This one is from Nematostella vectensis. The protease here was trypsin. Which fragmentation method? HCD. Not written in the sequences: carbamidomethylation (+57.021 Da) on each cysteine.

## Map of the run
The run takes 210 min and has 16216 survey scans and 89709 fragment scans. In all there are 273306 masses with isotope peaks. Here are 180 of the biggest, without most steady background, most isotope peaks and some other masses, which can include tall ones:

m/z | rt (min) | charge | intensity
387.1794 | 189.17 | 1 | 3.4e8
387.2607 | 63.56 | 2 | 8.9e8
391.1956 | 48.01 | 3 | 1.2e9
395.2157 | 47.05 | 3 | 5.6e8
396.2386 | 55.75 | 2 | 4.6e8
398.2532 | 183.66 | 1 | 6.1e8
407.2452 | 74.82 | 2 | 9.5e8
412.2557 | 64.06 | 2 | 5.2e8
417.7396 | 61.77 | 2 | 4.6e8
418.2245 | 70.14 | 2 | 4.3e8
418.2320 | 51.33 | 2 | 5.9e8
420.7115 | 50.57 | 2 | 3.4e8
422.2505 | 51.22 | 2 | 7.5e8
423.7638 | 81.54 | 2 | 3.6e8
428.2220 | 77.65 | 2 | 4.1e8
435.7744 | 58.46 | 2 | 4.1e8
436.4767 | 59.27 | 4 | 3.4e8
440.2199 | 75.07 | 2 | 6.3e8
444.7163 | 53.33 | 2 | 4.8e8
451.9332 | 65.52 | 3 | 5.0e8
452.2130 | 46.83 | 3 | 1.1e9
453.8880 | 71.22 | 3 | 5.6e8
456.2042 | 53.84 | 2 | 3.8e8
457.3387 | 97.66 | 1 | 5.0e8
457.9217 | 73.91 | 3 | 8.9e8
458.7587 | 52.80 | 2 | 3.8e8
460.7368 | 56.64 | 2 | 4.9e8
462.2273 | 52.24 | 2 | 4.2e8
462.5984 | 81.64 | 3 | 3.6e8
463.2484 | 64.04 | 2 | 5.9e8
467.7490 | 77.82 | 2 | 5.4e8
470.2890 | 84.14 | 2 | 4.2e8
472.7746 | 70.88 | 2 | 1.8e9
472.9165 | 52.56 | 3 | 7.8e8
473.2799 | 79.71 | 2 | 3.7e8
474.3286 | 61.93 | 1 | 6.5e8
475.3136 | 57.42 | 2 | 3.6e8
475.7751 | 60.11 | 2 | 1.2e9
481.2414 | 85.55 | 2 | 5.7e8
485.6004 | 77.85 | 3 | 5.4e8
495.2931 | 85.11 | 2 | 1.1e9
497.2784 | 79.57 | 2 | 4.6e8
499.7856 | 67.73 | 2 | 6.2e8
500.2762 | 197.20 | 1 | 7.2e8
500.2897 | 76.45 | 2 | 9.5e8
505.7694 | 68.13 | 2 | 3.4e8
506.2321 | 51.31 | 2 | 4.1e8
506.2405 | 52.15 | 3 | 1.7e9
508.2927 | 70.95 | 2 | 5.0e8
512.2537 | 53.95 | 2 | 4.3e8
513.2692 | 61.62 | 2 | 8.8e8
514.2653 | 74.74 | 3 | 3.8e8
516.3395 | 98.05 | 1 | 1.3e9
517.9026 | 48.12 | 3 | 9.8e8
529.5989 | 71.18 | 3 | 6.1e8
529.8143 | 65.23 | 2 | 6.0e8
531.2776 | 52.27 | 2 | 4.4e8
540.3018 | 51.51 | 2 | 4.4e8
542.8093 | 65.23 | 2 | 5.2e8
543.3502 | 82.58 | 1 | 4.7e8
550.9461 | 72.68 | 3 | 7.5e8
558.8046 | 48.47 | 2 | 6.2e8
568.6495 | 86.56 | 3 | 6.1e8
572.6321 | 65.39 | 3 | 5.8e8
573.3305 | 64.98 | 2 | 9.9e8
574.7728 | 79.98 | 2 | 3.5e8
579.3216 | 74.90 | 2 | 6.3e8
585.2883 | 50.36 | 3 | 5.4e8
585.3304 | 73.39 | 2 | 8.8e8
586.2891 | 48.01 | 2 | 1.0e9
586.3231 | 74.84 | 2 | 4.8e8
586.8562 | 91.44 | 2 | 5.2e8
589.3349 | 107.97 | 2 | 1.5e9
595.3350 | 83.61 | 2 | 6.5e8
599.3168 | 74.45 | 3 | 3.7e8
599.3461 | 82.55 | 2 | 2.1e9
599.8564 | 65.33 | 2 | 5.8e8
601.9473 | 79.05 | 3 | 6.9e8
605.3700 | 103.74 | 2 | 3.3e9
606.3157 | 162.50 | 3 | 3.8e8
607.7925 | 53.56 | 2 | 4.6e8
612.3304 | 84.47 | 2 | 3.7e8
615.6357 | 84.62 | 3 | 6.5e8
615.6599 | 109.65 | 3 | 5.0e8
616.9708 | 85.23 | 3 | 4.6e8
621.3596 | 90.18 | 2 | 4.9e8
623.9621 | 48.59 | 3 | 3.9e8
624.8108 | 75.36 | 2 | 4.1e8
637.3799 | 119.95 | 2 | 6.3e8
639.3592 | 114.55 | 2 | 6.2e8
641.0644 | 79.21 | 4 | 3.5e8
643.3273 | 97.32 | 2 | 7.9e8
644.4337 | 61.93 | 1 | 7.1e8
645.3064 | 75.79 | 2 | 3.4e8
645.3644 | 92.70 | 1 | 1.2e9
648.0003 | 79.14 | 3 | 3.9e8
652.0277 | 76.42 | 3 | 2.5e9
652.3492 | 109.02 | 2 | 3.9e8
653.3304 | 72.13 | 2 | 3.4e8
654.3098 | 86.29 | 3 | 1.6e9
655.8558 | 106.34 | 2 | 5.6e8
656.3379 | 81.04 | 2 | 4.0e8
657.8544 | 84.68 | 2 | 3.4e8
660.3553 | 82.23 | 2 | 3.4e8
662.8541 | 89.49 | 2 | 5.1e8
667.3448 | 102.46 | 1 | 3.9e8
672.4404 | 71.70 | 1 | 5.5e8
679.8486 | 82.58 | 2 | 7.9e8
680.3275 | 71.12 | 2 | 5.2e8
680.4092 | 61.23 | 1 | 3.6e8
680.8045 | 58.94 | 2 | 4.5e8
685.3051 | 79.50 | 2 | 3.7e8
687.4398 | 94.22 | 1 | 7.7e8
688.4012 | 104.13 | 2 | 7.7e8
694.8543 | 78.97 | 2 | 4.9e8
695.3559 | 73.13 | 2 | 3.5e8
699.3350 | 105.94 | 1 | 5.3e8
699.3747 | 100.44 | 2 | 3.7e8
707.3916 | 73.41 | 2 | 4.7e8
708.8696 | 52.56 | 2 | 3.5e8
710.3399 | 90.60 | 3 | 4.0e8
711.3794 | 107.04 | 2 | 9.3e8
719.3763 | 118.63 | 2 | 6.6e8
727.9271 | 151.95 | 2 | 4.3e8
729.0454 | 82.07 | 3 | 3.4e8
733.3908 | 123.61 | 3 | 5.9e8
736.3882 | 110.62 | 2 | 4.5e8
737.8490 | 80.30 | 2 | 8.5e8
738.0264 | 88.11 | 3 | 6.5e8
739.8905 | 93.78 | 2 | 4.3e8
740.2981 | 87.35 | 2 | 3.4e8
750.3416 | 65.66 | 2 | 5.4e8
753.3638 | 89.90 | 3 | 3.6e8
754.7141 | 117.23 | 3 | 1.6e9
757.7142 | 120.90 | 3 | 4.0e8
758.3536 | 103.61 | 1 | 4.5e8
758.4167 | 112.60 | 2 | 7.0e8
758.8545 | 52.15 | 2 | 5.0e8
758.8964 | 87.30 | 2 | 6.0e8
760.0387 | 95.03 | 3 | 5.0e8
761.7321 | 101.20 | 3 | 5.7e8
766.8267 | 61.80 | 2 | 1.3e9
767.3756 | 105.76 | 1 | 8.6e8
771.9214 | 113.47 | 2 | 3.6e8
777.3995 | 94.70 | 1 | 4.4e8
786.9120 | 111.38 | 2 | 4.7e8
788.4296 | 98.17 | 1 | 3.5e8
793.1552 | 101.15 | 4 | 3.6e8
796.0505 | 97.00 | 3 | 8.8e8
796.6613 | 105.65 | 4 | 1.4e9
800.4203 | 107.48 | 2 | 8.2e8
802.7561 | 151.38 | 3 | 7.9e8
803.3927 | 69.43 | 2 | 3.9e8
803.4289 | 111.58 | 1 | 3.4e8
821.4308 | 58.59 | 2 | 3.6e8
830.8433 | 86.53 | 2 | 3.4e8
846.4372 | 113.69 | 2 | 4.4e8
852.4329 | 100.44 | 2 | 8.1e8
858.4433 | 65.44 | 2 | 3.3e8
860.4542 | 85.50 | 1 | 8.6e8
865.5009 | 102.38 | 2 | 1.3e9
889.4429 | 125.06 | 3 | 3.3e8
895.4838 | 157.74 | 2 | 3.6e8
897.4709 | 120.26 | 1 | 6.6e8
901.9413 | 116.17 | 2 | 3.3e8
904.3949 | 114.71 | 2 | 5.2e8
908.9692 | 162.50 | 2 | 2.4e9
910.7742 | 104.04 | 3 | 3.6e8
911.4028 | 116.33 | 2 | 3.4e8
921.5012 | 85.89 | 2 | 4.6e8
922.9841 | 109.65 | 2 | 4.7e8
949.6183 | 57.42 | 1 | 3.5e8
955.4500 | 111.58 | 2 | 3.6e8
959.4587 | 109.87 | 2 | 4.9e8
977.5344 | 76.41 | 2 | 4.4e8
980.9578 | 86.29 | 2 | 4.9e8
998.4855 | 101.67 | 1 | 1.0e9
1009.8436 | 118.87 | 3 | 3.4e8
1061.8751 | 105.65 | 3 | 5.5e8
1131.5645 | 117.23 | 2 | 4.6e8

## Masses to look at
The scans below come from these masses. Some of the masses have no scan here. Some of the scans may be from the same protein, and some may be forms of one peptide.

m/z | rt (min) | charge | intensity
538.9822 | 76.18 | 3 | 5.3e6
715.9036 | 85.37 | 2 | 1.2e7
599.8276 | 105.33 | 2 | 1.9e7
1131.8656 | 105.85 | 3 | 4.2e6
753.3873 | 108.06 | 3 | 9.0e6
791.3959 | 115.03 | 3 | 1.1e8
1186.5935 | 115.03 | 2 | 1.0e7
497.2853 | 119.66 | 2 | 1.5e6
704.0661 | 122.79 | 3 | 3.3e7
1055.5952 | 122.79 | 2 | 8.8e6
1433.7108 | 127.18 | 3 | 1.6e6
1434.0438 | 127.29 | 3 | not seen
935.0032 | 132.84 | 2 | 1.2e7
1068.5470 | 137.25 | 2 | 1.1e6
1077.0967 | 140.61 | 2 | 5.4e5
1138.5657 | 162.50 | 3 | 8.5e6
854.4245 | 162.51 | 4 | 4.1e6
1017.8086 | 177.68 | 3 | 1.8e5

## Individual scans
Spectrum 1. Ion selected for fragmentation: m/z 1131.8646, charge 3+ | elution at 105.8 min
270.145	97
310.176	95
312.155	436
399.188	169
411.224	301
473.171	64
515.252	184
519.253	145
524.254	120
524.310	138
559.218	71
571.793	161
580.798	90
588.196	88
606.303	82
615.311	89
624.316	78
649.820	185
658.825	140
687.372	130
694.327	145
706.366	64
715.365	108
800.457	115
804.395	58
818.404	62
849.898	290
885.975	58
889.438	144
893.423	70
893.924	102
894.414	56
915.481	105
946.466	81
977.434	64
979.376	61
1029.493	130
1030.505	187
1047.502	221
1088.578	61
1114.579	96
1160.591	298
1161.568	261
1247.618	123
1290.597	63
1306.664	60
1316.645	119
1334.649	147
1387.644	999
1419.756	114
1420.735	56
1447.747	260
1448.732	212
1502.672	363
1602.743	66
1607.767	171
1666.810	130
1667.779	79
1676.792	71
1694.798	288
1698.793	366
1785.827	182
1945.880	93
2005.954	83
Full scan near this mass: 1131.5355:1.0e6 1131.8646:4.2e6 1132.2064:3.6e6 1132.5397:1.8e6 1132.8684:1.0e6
Ions assigned: [(310.18, "y2 +YK"), (411.22, "y3 +T"), (524.31, "y4 +I"), (687.37, "y5 +Y"), (800.46, "y6 +L"), (915.48, "y7 +D"), (1030.51, "y8 +D"), (1161.57, "y9 +M"), (1290.60, "y10 +E"), (1387.64, "y11 +P"), (694.33, "y11^2"), (1502.67, "y12 +D"), (1698.79, "y14 +PV"), (849.90, "y14^2"), (1785.83, "y15 +S"), (893.42, "y15^2"), (1945.88, "y16 +C"), (1602.74, "y29^2"), (519.25, "b5"), (818.40, "b8 +PTT"), (889.44, "b9 +A"), (946.47, "b10 +G"), (1047.50, "b11 +T"), (524.25, "b11^2"), (1160.59, "b12 +I"), (580.80, "b12^2"), (1247.62, "b13 +S"), (624.32, "b13^2"), (1334.65, "b14 +S"), (1447.75, "b15 +L"), (1607.77, "b16 +C"), (804.40, "b16^2"), (1694.80, "b17 +S"), (2005.95, "b20 +PVD"), (1029.49, "b11-H2O"), (515.25, "b11-H2O^2"), (571.79, "b12-H2O^2"), (615.31, "b13-H2O^2"), (1316.65, "b14-H2O"), (658.83, "b14-H2O^2"), (715.37, "b15-H2O^2"), (1676.79, "b17-H2O"), (1306.66, "a14"), (1666.81, "a17"), (312.16, "int PVD"), (399.19, "int SPVD"), (473.17, "int DPEM"), (588.20, "int PEMDD"), (893.92, "y15^2 isotope")]
Best candidate: STSSRPTTAGTISSLCSPVDPEMDDLYITYK selected as M+1 (prob. 0.99)
Protein: 26S proteasome regulatory subunit 6B (NEMVEDRAFT_v1g236753, A7RYL2)

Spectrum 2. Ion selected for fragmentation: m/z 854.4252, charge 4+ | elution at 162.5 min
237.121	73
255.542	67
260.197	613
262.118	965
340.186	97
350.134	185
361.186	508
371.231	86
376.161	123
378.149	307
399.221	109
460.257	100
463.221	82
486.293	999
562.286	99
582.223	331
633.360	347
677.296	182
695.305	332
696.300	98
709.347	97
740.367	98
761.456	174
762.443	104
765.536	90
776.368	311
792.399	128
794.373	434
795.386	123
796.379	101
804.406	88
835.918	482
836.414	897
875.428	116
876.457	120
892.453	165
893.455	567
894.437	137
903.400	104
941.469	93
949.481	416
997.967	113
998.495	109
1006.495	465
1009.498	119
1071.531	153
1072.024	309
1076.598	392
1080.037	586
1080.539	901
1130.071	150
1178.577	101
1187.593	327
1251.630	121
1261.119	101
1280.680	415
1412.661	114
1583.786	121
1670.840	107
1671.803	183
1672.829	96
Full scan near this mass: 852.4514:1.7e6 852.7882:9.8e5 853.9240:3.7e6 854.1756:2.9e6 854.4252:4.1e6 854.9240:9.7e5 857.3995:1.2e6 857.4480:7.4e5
Ions assigned: [(260.20, "y2 +IK"), (486.29, "y4 +PE"), (633.36, "y5 +F"), (761.46, "y6 +K"), (1076.60, "y9 +SLD"), (1280.68, "y11 +GF"), (1583.79, "y14 +STD"), (792.40, "y14^2"), (1670.84, "y15 +S"), (835.92, "y15^2"), (892.45, "y16^2 +L"), (949.48, "y17^2 +N"), (1006.50, "y18^2 +N"), (1080.04, "y19^2 +F"), (582.22, "b5"), (695.31, "b6 +I"), (794.37, "b7 +V"), (371.23, "y3-H2O"), (740.37, "y13-NH3^2"), (1071.53, "y19-NH3^2"), (378.15, "b3-H2O"), (677.30, "b6-H2O"), (776.37, "b7-H2O"), (875.43, "b8-H2O"), (262.12, "int FN"), (340.19, "int PEI"), (350.13, "int YAD"), (361.19, "int VFN"), (376.16, "int FNN"), (399.22, "int ADIV"), (460.26, "int VVFN"), (463.22, "int YADI"), (836.41, "y15^2 isotope"), (1072.02, "y19-NH3^2 isotope"), (1080.54, "y19^2 isotope")]
Best candidate: MTYADIVVFNVFNNLSSTDGFSLDKFPEIK selected as M+3 (prob. 0.45); MTYADIVVFN[Deamidated]VFNNLSSTDGFSLDKFPEIK selected as M+2 (prob. 0.35); MTYADIVVFNVFN[Deamidated]NLSSTDGFSLDKFPEIK selected as M+2 (prob. 0.15)
Protein: Glutathione transferase (NEMVEDRAFT_v1g179696, A7RMA1)

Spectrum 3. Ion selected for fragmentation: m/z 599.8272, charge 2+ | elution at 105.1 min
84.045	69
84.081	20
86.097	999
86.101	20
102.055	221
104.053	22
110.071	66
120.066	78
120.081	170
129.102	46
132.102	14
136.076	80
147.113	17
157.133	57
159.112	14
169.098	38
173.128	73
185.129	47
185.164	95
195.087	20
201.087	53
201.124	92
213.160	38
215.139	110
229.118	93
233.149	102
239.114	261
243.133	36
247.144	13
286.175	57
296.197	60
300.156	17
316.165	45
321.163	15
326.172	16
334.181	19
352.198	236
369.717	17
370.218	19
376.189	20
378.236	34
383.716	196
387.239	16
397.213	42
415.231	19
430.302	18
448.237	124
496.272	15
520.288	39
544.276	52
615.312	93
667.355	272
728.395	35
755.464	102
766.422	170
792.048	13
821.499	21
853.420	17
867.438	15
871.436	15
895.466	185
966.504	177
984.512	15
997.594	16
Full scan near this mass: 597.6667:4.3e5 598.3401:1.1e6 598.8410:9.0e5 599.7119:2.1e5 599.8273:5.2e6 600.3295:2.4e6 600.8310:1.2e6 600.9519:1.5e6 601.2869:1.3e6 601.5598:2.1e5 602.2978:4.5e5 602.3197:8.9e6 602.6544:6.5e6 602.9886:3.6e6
Ions assigned: [(120.07, "y1 +T"), (233.15, "y2 +L"), (239.11, "b2 +TH"), (352.20, "b3 +L"), (520.29, "b5 +PA"), (667.36, "b6 +F"), (334.18, "b6^2"), (766.42, "b7 +V"), (383.72, "b7^2"), (895.47, "b8 +E"), (448.24, "b8^2"), (966.50, "b9 +A"), (102.06, "y1-H2O"), (215.14, "y2-H2O"), (286.18, "y3-H2O"), (157.13, "int AL-CO"), (169.10, "int PA"), (185.13, "int AL"), (201.09, "int EA"), (201.12, "int VE-CO"), (229.12, "int VE"), (247.14, "int FV"), (300.16, "int VEA"), (316.17, "int PAF"), (376.19, "int FVE"), (415.23, "int PAFV"), (544.28, "int PAFVE"), (615.31, "int PAFVEA"), (84.05, "Imm-E-H2O"), (86.10, "Imm-L/I"), (110.07, "Imm-H"), (120.08, "Imm-F")]
Best candidate: THLPAFVEALT (prob. 0.99)
Protein: Glutathione transferase (NEMVEDRAFT_v1g179696, A7RMA1)

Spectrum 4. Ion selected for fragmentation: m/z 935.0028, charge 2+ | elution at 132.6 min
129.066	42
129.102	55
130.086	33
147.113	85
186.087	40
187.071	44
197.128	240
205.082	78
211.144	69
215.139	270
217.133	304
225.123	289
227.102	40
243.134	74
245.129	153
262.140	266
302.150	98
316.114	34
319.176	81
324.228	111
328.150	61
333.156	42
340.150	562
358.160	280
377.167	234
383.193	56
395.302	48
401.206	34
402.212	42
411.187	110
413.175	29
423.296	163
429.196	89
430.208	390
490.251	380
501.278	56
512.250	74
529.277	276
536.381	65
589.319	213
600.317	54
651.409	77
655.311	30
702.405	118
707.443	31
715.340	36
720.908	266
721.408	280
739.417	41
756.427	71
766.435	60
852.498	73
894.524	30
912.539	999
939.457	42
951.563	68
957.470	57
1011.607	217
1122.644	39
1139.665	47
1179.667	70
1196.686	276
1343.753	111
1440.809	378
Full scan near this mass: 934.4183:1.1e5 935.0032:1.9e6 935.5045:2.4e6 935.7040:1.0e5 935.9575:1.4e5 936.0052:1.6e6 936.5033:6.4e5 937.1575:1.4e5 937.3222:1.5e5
Ions assigned: [(147.11, "y1 +K"), (262.14, "y2 +D"), (377.17, "y3 +D"), (490.25, "y4 +I"), (589.32, "y5 +V"), (702.41, "y6 +L"), (912.54, "y8 +PL"), (1011.61, "y9 +V"), (1139.67, "y10 +Q"), (1196.69, "y11 +G"), (1343.75, "y12 +F"), (1440.81, "y13 +P"), (720.91, "y13^2"), (756.43, "y14^2 +A"), (243.13, "b2 +EI"), (358.16, "b3 +D"), (429.20, "b4 +A"), (957.47, "b9"), (129.10, "y1-H2O"), (130.09, "y1-NH3"), (894.52, "y8-H2O"), (1122.64, "y10-NH3"), (1179.67, "y11-NH3"), (225.12, "b2-H2O"), (340.15, "b3-H2O"), (411.19, "b4-H2O"), (655.31, "b6-H2O"), (939.46, "b9-H2O"), (215.14, "a2"), (401.21, "a4"), (186.09, "int GQ"), (187.07, "int DA"), (197.13, "int VP"), (211.14, "int PL"), (217.13, "int PF-CO"), (245.13, "int PF"), (302.15, "int PFG"), (324.23, "int PLL"), (333.16, "int FGQ"), (423.30, "int VPLL"), (430.21, "int PFGQ"), (529.28, "int PFGQV"), (536.38, "int PLLVI"), (651.41, "int PLLVID"), (721.41, "y13^2 isotope")]
Best candidate: EIDAPFGQVPLLVIDDK (prob. 0.99)
Protein: Glutathione transferase (NEMVEDRAFT_v1g179696, A7RMA1)

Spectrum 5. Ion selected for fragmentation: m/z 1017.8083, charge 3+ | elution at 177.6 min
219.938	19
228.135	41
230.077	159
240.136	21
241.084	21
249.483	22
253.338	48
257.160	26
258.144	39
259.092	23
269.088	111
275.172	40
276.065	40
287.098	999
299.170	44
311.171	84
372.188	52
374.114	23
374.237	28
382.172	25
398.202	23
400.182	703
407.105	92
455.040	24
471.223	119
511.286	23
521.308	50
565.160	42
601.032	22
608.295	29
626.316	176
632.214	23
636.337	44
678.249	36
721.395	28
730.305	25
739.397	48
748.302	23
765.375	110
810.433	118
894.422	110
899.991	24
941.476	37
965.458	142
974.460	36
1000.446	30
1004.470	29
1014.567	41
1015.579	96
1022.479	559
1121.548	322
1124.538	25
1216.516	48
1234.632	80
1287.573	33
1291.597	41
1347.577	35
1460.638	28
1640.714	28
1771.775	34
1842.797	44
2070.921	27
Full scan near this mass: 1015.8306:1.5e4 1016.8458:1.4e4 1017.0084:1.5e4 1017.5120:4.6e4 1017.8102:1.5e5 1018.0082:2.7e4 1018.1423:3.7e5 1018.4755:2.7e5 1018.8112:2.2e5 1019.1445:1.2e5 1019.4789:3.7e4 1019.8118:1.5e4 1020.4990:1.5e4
Ions assigned: [(275.17, "y2 +QK"), (374.24, "y3 +V"), (521.31, "y4 +F"), (636.34, "y5 +D"), (765.38, "y6 +E"), (894.42, "y7 +E"), (965.46, "y8 +A"), (1022.48, "y9 +G"), (1121.55, "y10 +V"), (1234.63, "y11 +I"), (1640.71, "y14 +CDM"), (1771.78, "y15 +M"), (1842.80, "y16 +A"), (2070.92, "y18 +DI"), (230.08, "b2 +[Carbamyl]-EG"), (287.10, "b3 +G"), (400.18, "b4 +L"), (471.22, "b5 +A"), (257.16, "y2-H2O"), (258.14, "y2-NH3"), (1004.47, "y9-H2O"), (269.09, "b3-H2O"), (382.17, "b4-H2O"), (372.19, "a4"), (228.14, "int VQ"), (241.08, "int EE-H2O"), (259.09, "int EE"), (276.07, "int CD"), (299.17, "int GGLA"), (311.17, "int PVN"), (398.20, "int PVNS"), (407.11, "int MCD"), (511.29, "int PVNSL"), (626.32, "int PVNSLD")]
Best candidate: [Carbamyl]-EGGLAPVNSLDIAMCDMIVGAEEDFVQK (prob. 0.90)
Protein: Glutathione transferase (NEMVEDRAFT_v1g179696, A7RMA1)

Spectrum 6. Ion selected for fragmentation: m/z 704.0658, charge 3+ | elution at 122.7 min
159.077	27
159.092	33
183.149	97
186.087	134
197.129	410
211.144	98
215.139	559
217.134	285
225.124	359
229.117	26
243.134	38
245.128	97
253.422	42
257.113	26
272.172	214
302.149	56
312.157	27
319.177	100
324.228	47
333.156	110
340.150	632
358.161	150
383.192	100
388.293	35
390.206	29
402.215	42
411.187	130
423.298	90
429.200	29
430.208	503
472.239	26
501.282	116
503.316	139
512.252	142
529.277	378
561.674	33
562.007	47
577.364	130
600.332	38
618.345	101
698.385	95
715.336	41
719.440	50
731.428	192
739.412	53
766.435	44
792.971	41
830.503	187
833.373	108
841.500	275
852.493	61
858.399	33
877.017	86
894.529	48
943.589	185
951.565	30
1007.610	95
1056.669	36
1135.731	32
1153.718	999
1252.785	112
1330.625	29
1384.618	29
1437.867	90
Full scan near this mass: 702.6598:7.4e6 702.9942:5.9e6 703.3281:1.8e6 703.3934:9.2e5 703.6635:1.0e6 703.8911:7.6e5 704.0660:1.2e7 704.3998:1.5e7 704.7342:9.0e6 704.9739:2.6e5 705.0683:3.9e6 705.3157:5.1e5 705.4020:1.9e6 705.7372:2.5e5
Against scan 4, this peptide measures about 241.18 Da heavier. The peaks in common include scan 4's b2, b3 and b4. Moved by the same mass: that scan's y1 to 388.29 (y3 here), y2 to 503.32 (y4 here), y3 to 618.35 (y5 here), y4 to 731.43 (y6 here), y5 to 830.50 (y7 here).
Ions assigned: [(388.29, "y3 +KIK"), (503.32, "y4 +D"), (618.35, "y5 +D"), (731.43, "y6 +I"), (830.50, "y7 +V"), (943.59, "y8 +L"), (1056.67, "y9 +L"), (1153.72, "y10 +P"), (577.36, "y10^2"), (1252.79, "y11 +V"), (1437.87, "y13 +GQ"), (719.44, "y13^2"), (792.97, "y14^2 +F"), (841.50, "y15^2 +P"), (877.02, "y16^2 +A"), (243.13, "b2 +EI"), (358.16, "b3 +D"), (429.20, "b4 +A"), (858.40, "b8"), (600.33, "y5-H2O"), (225.12, "b2-H2O"), (340.15, "b3-H2O"), (411.19, "b4-H2O"), (215.14, "a2"), (698.39, "p-NH3^3"), (183.15, "int PL-CO"), (186.09, "int GQ"), (197.13, "int VP"), (211.14, "int PL"), (217.13, "int PF-CO"), (229.12, "int ID"), (245.13, "int PF"), (302.15, "int PFG"), (324.23, "int PLL"), (333.16, "int FGQ"), (423.30, "int VPLL"), (430.21, "int PFGQ"), (472.24, "int IDDK"), (529.28, "int PFGQV")]
Best candidate: EIDAPFGQVPLLVIDDKIK (prob. 0.99)
Protein: Glutathione transferase (NEMVEDRAFT_v1g179696, A7RMA1)

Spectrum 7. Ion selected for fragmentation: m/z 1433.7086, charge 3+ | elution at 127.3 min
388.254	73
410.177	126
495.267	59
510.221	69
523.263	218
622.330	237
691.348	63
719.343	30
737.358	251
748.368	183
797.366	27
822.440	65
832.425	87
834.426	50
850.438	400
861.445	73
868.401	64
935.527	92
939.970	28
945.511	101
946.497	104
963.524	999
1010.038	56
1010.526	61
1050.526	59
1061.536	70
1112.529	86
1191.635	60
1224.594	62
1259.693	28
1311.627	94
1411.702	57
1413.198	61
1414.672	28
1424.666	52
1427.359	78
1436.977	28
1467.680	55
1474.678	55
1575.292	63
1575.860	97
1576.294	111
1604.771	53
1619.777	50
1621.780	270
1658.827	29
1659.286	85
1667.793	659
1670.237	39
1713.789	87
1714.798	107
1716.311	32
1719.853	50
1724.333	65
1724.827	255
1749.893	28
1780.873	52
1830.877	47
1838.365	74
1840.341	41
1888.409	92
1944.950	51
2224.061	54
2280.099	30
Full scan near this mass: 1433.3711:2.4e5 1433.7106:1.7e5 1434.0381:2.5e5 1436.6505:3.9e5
Ions assigned: [(388.25, "y3 +IQK"), (691.35, "y6 +GMD"), (748.37, "y7 +G"), (861.45, "y8 +I"), (1061.54, "y10 +AE"), (1224.59, "y11 +Y"), (1311.63, "y12 +S"), (1621.78, "y15 +PNV"), (1749.89, "y16 +K"), (939.97, "y17^2 +E"), (1413.20, "y26^2"), (1667.79, "y31^2"), (1724.33, "y32^2 +L"), (1780.87, "y33^2 +I"), (1838.37, "y34^2 +D"), (410.18, "b4"), (523.26, "b5 +L"), (622.33, "b6 +V"), (737.36, "b7 +D"), (850.44, "b8 +I"), (963.52, "b9 +L"), (1604.77, "y15-NH3"), (1659.29, "y31-NH3^2"), (719.34, "b7-H2O"), (832.43, "b8-H2O"), (945.51, "b9-H2O"), (946.50, "b9-NH3"), (1944.95, "b19-NH3"), (495.27, "a5"), (935.53, "a9"), (1427.36, "p-NH3^3"), (510.22, "int PPEAD"), (1724.83, "y32^2 isotope")]
Best candidate: HSNALVDILPPEADSSIAMLTNEEKPNVSYAEIGGMDIQK selected as M+2 (prob. 0.90)
Protein: 26S proteasome regulatory subunit 6B (NEMVEDRAFT_v1g236753, A7RYL2)

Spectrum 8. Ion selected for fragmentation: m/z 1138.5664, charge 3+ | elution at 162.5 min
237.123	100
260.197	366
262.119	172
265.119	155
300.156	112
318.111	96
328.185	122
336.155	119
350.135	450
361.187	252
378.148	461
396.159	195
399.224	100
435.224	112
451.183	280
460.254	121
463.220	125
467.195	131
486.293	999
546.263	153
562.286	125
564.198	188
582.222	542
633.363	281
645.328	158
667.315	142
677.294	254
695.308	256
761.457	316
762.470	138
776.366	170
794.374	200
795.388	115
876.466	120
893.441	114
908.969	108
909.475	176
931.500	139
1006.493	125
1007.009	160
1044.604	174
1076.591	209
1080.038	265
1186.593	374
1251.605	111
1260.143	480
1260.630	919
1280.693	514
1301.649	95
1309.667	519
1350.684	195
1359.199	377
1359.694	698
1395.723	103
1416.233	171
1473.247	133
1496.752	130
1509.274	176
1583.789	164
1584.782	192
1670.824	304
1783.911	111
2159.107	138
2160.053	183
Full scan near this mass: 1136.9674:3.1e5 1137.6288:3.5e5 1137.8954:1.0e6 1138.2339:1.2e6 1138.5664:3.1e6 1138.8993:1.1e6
Ions assigned: [(260.20, "y2 +IK"), (486.29, "y4 +PE"), (633.36, "y5 +F"), (761.46, "y6 +K"), (1076.59, "y9 +SLD"), (1280.69, "y11 +GF"), (1395.72, "y12 +D"), (1496.75, "y13 +T"), (1583.79, "y14 +S"), (1670.82, "y15 +S"), (1783.91, "y16 +L"), (1006.49, "y18^2 +NN"), (1080.04, "y19^2 +F"), (1186.59, "y21^2 +NV"), (1260.14, "y22^2 +F"), (1309.67, "y23^2 +V"), (1359.20, "y24^2 +V"), (1473.25, "y26^2 +DI"), (396.16, "b3 +MTY"), (467.20, "b4 +A"), (582.22, "b5 +D"), (695.31, "b6 +I"), (794.37, "b7 +V"), (893.44, "b8 +V"), (1251.61, "y22-NH3^2"), (1350.68, "y24-NH3^2"), (378.15, "b3-H2O"), (677.29, "b6-H2O"), (776.37, "b7-H2O"), (667.32, "a6"), (237.12, "int TY-CO"), (262.12, "int FN"), (265.12, "int TY"), (300.16, "int ADI"), (328.19, "int DIV"), (336.16, "int TYA"), (350.14, "int YAD"), (361.19, "int VFN"), (399.22, "int ADIV"), (451.18, "int TYAD"), (460.25, "int VVFN"), (463.22, "int YADI"), (1359.69, "y24^2 isotope"), (1584.78, "y14 isotope")]
Best candidate: MTYADIVVFNVFNNLSSTDGFSLDKFPEIK selected as M+2 (prob. 0.99)
Protein: Glutathione transferase (NEMVEDRAFT_v1g179696, A7RMA1)

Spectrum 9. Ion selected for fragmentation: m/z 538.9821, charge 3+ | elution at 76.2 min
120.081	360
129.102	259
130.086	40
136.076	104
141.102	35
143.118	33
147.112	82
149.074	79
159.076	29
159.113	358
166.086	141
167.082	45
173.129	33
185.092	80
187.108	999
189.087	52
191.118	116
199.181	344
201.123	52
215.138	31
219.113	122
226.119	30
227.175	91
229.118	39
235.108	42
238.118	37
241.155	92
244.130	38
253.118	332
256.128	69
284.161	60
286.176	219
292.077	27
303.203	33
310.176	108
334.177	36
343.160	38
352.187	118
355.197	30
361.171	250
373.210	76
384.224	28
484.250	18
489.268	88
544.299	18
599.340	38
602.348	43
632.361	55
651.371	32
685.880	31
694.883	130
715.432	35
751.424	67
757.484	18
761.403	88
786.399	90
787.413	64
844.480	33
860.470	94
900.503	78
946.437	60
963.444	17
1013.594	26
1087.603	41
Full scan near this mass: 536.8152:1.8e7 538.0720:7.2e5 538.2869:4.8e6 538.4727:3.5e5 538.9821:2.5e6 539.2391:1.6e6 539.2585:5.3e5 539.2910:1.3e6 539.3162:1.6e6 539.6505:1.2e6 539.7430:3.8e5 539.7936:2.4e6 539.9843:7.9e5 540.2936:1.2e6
Ions assigned: [(361.17, "y4"), (489.27, "y5 +K"), (602.35, "y6 +L"), (715.43, "y7 +L"), (844.48, "y8 +E"), (1087.60, "y10 +DK"), (544.30, "y10^2"), (651.37, "y12^2 +TI"), (694.88, "y13^2 +S"), (751.42, "y14^2 +L"), (227.18, "b2 +IL"), (900.50, "b8"), (1013.59, "b9 +L"), (159.08, "y2-H2O"), (343.16, "y4-H2O"), (685.88, "y13-H2O^2"), (199.18, "a2"), (238.12, "int PSA-H2O"), (256.13, "int PSA"), (384.22, "int KPSA")]
Best candidate: ILSTIDKELLKPSAS (prob. 0.99)
Protein: 26S proteasome regulatory subunit 6B (NEMVEDRAFT_v1g236753, A7RYL2)

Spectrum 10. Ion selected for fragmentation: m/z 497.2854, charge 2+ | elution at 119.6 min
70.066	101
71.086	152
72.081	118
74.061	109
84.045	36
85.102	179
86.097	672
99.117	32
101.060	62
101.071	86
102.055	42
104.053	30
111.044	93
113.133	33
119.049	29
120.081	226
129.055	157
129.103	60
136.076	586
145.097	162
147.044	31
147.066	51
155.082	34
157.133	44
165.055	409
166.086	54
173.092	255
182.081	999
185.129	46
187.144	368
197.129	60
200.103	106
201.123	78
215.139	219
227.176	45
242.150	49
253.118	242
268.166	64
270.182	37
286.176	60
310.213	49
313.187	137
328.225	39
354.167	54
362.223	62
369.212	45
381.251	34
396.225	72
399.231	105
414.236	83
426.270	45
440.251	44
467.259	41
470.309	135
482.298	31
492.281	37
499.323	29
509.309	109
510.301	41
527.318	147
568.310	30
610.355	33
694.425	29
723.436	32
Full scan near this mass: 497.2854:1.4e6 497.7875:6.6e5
Ions assigned: [(182.08, "y1 +Y"), (253.12, "y2 +A"), (354.17, "y3 +T"), (215.14, "b2 +TL"), (286.18, "b3 +A"), (414.24, "b4 +Q"), (527.32, "b5 +L"), (197.13, "b2-H2O"), (268.17, "b3-H2O"), (396.23, "b4-H2O"), (509.31, "b5-H2O"), (723.44, "b7-H2O"), (74.06, "a1"), (187.14, "a2"), (499.32, "a5"), (145.10, "int TA-CO"), (155.08, "int TA-H2O"), (157.13, "int LA-CO"), (173.09, "int TA"), (185.13, "int LA"), (200.10, "int AQ"), (227.18, "int LI"), (242.15, "int QL"), (310.21, "int LIT-H2O"), (313.19, "int LAQ"), (328.23, "int LIT"), (426.27, "int LAQL"), (84.05, "Imm-Q-NH3"), (86.10, "Imm-L/I"), (101.07, "Imm-Q"), (136.08, "Imm-Y")]
Best candidate: TLAQLITAY (prob. 0.99)
Protein: Signal recognition particle subunit SRP72 (NEMVEDRAFT_v1g85930, A7RLD9)

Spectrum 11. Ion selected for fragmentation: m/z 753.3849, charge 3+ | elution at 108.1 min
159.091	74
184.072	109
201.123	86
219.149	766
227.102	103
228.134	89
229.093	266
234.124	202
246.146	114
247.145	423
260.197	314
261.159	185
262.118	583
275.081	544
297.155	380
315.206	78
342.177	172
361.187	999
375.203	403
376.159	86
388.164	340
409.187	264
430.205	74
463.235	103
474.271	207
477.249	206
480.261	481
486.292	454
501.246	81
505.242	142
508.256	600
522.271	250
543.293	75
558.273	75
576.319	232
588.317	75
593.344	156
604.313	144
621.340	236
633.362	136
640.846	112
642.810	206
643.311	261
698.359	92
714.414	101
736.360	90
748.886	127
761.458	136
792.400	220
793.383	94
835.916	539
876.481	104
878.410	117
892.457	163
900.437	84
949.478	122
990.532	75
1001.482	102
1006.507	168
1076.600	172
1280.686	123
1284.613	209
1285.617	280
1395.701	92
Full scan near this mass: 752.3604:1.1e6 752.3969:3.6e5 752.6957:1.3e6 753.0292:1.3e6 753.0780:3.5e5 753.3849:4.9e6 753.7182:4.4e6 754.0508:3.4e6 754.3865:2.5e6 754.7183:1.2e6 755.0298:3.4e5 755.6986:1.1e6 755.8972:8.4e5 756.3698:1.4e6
Ions assigned: [(260.20, "y2 +IK"), (486.29, "y4 +PE"), (633.36, "y5 +F"), (761.46, "y6 +K"), (876.48, "y7 +D"), (1076.60, "y9 +SL"), (1280.69, "y11 +GF"), (640.85, "y11^2"), (1395.70, "y12 +D"), (698.36, "y12^2"), (748.89, "y13^2 +T"), (792.40, "y14^2 +S"), (835.92, "y15^2 +S"), (892.46, "y16^2 +L"), (949.48, "y17^2 +N"), (1006.51, "y18^2 +N"), (247.15, "b2 +VF"), (361.19, "b3 +N"), (588.32, "b5 +NL"), (878.41, "b16-NH3^2"), (219.15, "a2"), (342.18, "int NNL"), (376.16, "int FNN")]
Best candidate: VFNNLSSTDGFSLDKFPEIK (prob. 0.99)
Protein: Glutathione transferase (NEMVEDRAFT_v1g179696, A7RMA1)

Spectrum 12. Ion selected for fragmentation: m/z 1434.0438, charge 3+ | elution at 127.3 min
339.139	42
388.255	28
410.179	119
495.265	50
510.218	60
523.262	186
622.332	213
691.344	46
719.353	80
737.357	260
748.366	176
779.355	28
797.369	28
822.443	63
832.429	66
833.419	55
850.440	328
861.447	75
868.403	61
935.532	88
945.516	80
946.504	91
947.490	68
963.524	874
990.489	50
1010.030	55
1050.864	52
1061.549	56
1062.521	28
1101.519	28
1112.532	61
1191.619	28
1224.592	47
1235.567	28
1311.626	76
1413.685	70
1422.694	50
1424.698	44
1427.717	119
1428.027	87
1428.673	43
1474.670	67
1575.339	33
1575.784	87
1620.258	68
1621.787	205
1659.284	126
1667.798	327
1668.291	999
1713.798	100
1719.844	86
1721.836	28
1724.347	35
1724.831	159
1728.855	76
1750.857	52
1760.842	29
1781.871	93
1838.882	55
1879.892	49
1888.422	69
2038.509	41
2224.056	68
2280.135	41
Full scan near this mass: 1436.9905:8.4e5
Ions assigned: [(388.26, "y3 +IQK"), (691.34, "y6 +GMD"), (748.37, "y7 +G"), (861.45, "y8 +I"), (990.49, "y9 +E"), (1224.59, "y11 +YA"), (1311.63, "y12 +S"), (1621.79, "y15 +PNV"), (2224.06, "y20"), (1112.53, "y20^2"), (1413.69, "y26^2"), (1668.29, "y31^2"), (1724.83, "y32^2 +L"), (1838.88, "y34^2 +DI"), (1888.42, "y35^2 +V"), (339.14, "b3 +HSN"), (410.18, "b4 +A"), (523.26, "b5 +L"), (622.33, "b6 +V"), (737.36, "b7 +D"), (850.44, "b8 +I"), (963.52, "b9 +L"), (1659.28, "y31-H2O^2"), (1879.89, "y35-NH3^2"), (719.35, "b7-H2O"), (832.43, "b8-H2O"), (833.42, "b8-NH3"), (945.52, "b9-H2O"), (946.50, "b9-NH3"), (495.27, "a5"), (822.44, "a8"), (935.53, "a9"), (510.22, "int PPEAD")]
Best candidate: HSNALVDILPPEADSSIAMLTN[Deamidated]EEKPNVSYAEIGGMDIQK selected as M+2 (prob. 0.75); HSNALVDILPPEADSSIAMLTNEEKPN[Deamidated]VSYAEIGGMDIQK selected as M+2 (prob. 0.10)
Protein: 26S proteasome regulatory subunit 6B (NEMVEDRAFT_v1g236753, A7RYL2)

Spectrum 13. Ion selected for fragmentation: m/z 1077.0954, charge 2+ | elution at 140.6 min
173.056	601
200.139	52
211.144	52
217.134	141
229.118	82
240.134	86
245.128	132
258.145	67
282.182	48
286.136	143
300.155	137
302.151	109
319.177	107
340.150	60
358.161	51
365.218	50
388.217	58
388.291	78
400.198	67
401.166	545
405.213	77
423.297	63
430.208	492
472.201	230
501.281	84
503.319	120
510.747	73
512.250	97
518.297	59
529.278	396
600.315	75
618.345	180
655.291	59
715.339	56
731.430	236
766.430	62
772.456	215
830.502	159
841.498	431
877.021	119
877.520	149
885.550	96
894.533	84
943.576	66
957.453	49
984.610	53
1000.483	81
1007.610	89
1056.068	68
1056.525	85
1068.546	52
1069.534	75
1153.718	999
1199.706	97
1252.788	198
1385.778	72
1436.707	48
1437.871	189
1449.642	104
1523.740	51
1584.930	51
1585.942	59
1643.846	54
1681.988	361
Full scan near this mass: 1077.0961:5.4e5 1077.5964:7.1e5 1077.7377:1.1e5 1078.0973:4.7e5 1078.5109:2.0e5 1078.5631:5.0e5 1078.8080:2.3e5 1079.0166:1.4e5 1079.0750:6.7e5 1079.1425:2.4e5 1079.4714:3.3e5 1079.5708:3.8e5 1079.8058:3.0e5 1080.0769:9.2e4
Against scan 6, the neutral mass is about 43.00 Da heavier. Recurring here: scan 6's y6, y7, y8, y10, y11, y13, y15^2 and y16^2. Moved by the same mass: scan 6's b2 to 286.14, b3 to 401.17, b4 to 472.20.
Ions assigned: [(388.29, "y3 +KIK"), (503.32, "y4 +D"), (618.35, "y5 +D"), (731.43, "y6 +I"), (830.50, "y7 +V"), (943.58, "y8 +L"), (1153.72, "y10 +PL"), (1252.79, "y11 +V"), (1437.87, "y13 +GQ"), (1584.93, "y14 +F"), (1681.99, "y15 +P"), (841.50, "y15^2"), (877.02, "y16^2 +A"), (173.06, "b1 +[Carbamyl]-E"), (286.14, "b2 +I"), (401.17, "b3 +D"), (472.20, "b4 +A"), (258.15, "a2"), (211.14, "int PL"), (217.13, "int PF-CO"), (229.12, "int ID"), (245.13, "int PF"), (300.16, "int IDA"), (302.15, "int PFG"), (423.30, "int VPLL"), (430.21, "int PFGQ"), (529.28, "int PFGQV"), (877.52, "y16^2 isotope"), (1585.94, "y14 isotope")]
Best candidate: [Carbamyl]-EIDAPFGQVPLLVIDDKIK (prob. 0.90)
Protein: Glutathione transferase (NEMVEDRAFT_v1g179696, A7RMA1)

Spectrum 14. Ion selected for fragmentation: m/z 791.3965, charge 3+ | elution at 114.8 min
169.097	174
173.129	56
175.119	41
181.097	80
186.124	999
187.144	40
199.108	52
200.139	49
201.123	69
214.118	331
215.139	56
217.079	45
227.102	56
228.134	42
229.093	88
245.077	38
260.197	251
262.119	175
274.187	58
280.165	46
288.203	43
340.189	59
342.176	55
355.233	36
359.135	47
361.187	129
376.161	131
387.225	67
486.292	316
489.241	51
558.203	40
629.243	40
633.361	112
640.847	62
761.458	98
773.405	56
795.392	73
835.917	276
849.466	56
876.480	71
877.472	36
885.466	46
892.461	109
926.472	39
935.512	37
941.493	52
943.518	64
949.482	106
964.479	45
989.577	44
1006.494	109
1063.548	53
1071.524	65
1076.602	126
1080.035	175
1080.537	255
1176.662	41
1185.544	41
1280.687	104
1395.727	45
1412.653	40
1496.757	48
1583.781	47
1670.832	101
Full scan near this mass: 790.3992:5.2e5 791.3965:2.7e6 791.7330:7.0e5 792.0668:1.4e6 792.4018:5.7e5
Compared with scan 11, the neutral mass is about 114.03 Da heavier. Recurring here: scan 11's y9, y11, y11^2, y12, y15^2, y16^2, y17^2 and y18^2. Shifted by that mass: that scan's b2 to 361.19 (b3 here).
Ions assigned: [(260.20, "y2 +IK"), (486.29, "y4 +PE"), (633.36, "y5 +F"), (761.46, "y6 +K"), (876.48, "y7 +D"), (989.58, "y8 +L"), (1076.60, "y9 +S"), (1280.69, "y11 +GF"), (640.85, "y11^2"), (1395.73, "y12 +D"), (1496.76, "y13 +T"), (1583.78, "y14 +S"), (1670.83, "y15 +S"), (835.92, "y15^2"), (892.46, "y16^2 +L"), (949.48, "y17^2 +N"), (1006.49, "y18^2 +N"), (1080.04, "y19^2 +F"), (214.12, "b2 +NV"), (361.19, "b3 +F"), (1071.52, "y19-NH3^2"), (186.12, "a2"), (173.13, "int LS-CO"), (199.11, "int PE-CO"), (200.14, "int NL-CO"), (201.12, "int LS"), (227.10, "int PE"), (228.13, "int NL"), (229.09, "int NN"), (262.12, "int FN"), (340.19, "int PEI"), (342.18, "int NNL"), (376.16, "int FNN"), (1080.54, "y19^2 isotope")]
Best candidate: NVFNNLSSTDGFSLDKFPEIK (prob. 0.99)
Protein: Glutathione transferase (NEMVEDRAFT_v1g179696, A7RMA1)

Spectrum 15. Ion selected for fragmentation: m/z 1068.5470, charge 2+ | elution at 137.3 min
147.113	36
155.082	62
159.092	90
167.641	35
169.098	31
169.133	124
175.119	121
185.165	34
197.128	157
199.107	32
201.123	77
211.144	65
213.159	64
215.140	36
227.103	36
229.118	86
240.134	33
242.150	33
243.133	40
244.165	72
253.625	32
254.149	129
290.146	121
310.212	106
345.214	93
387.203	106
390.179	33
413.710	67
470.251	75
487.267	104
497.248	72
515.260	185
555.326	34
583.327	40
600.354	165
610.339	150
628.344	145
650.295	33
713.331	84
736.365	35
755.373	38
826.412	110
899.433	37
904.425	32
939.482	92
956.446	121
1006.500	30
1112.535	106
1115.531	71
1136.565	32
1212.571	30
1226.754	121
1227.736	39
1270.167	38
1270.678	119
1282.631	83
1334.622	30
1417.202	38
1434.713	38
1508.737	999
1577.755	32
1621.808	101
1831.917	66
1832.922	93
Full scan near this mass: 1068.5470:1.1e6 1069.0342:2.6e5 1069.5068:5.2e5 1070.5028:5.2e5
Ions assigned: [(175.12, "y1 +R"), (290.15, "y2 +D"), (736.37, "y6"), (899.43, "y7 +Y"), (956.45, "y8 +G"), (1112.54, "y10 +GV"), (1282.63, "y12 +GL"), (1508.74, "y14 +PE"), (1621.81, "y15 +I"), (515.26, "b6"), (628.34, "b7 +I"), (497.25, "b6-H2O"), (610.34, "b7-H2O"), (487.27, "a6"), (600.35, "a7"), (155.08, "int GP"), (169.13, "int PV-CO"), (185.17, "int VI-CO"), (197.13, "int PV"), (199.11, "int PE-CO"), (211.14, "int IP"), (213.16, "int VI"), (227.10, "int PE"), (254.15, "int GPV"), (310.21, "int PVI")]
Best candidate: GGFGPVIPEGLGVGYAIFDDR (prob. 0.90)
Protein: Choline/carnitine acyltransferase domain-containing protein (NEMVEDRAFT_v1g167183, A7S6T0)

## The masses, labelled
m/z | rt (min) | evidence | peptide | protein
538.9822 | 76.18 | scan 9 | ILSTIDKELLKPSAS | 26S proteasome regulatory subunit 6B (A7RYL2)
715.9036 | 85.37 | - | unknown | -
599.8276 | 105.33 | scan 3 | THLPAFVEALT | Glutathione transferase (A7RMA1)
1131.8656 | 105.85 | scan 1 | STSSRPTTAGTISSLCSPVDPEMDDLYITYK selected as M+1 | 26S proteasome regulatory subunit 6B (A7RYL2)
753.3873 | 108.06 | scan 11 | VFNNLSSTDGFSLDKFPEIK | Glutathione transferase (A7RMA1)
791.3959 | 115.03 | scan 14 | NVFNNLSSTDGFSLDKFPEIK | Glutathione transferase (A7RMA1)
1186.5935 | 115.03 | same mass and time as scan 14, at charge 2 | NVFNNLSSTDGFSLDKFPEIK | Glutathione transferase (A7RMA1)
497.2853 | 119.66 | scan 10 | TLAQLITAY | Signal recognition particle subunit SRP72 (A7RLD9)
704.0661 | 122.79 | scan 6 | EIDAPFGQVPLLVIDDKIK | Glutathione transferase (A7RMA1)
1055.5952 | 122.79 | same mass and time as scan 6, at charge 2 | EIDAPFGQVPLLVIDDKIK | Glutathione transferase (A7RMA1)
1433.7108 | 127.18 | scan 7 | HSNALVDILPPEADSSIAMLTNEEKPNVSYAEIGGMDIQK selected as M+2 | 26S proteasome regulatory subunit 6B (A7RYL2)
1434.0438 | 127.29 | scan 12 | HSNALVDILPPEADSSIAMLTN[Deamidated]EEKPNVSYAEIGGMDIQK selected as M+2 (uncertain) | 26S proteasome regulatory subunit 6B (A7RYL2)
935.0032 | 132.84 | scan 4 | EIDAPFGQVPLLVIDDK | Glutathione transferase (A7RMA1)
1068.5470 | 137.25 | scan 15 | GGFGPVIPEGLGVGYAIFDDR | Choline/carnitine acyltransferase domain-containing protein (A7S6T0)
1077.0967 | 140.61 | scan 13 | [Carbamyl]-EIDAPFGQVPLLVIDDKIK | Glutathione transferase (A7RMA1)
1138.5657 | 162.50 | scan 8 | MTYADIVVFNVFNNLSSTDGFSLDKFPEIK selected as M+2 | Glutathione transferase (A7RMA1)
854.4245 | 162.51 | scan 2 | MTYADIVVFNVFNNLSSTDGFSLDKFPEIK selected as M+3 (uncertain) | Glutathione transferase (A7RMA1)
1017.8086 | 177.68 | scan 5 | [Carbamyl]-EGGLAPVNSLDIAMCDMIVGAEEDFVQK | Glutathione transferase (A7RMA1)

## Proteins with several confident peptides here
- Scans 1, 7, 9 and 12: 3 peptides of 26S proteasome regulatory subunit 6B (NEMVEDRAFT_v1g236753, A7RYL2). These scans cover residues 14-44, 114-128 and 134-173 of its 417 residues.
- Scans 2, 3, 4, 5, 6, 8, 11, 13 and 14: 7 peptides of Glutathione transferase (NEMVEDRAFT_v1g179696, A7RMA1). These scans cover residues 45-63, 77-104, 127-137 and 155-184 of its 208 residues.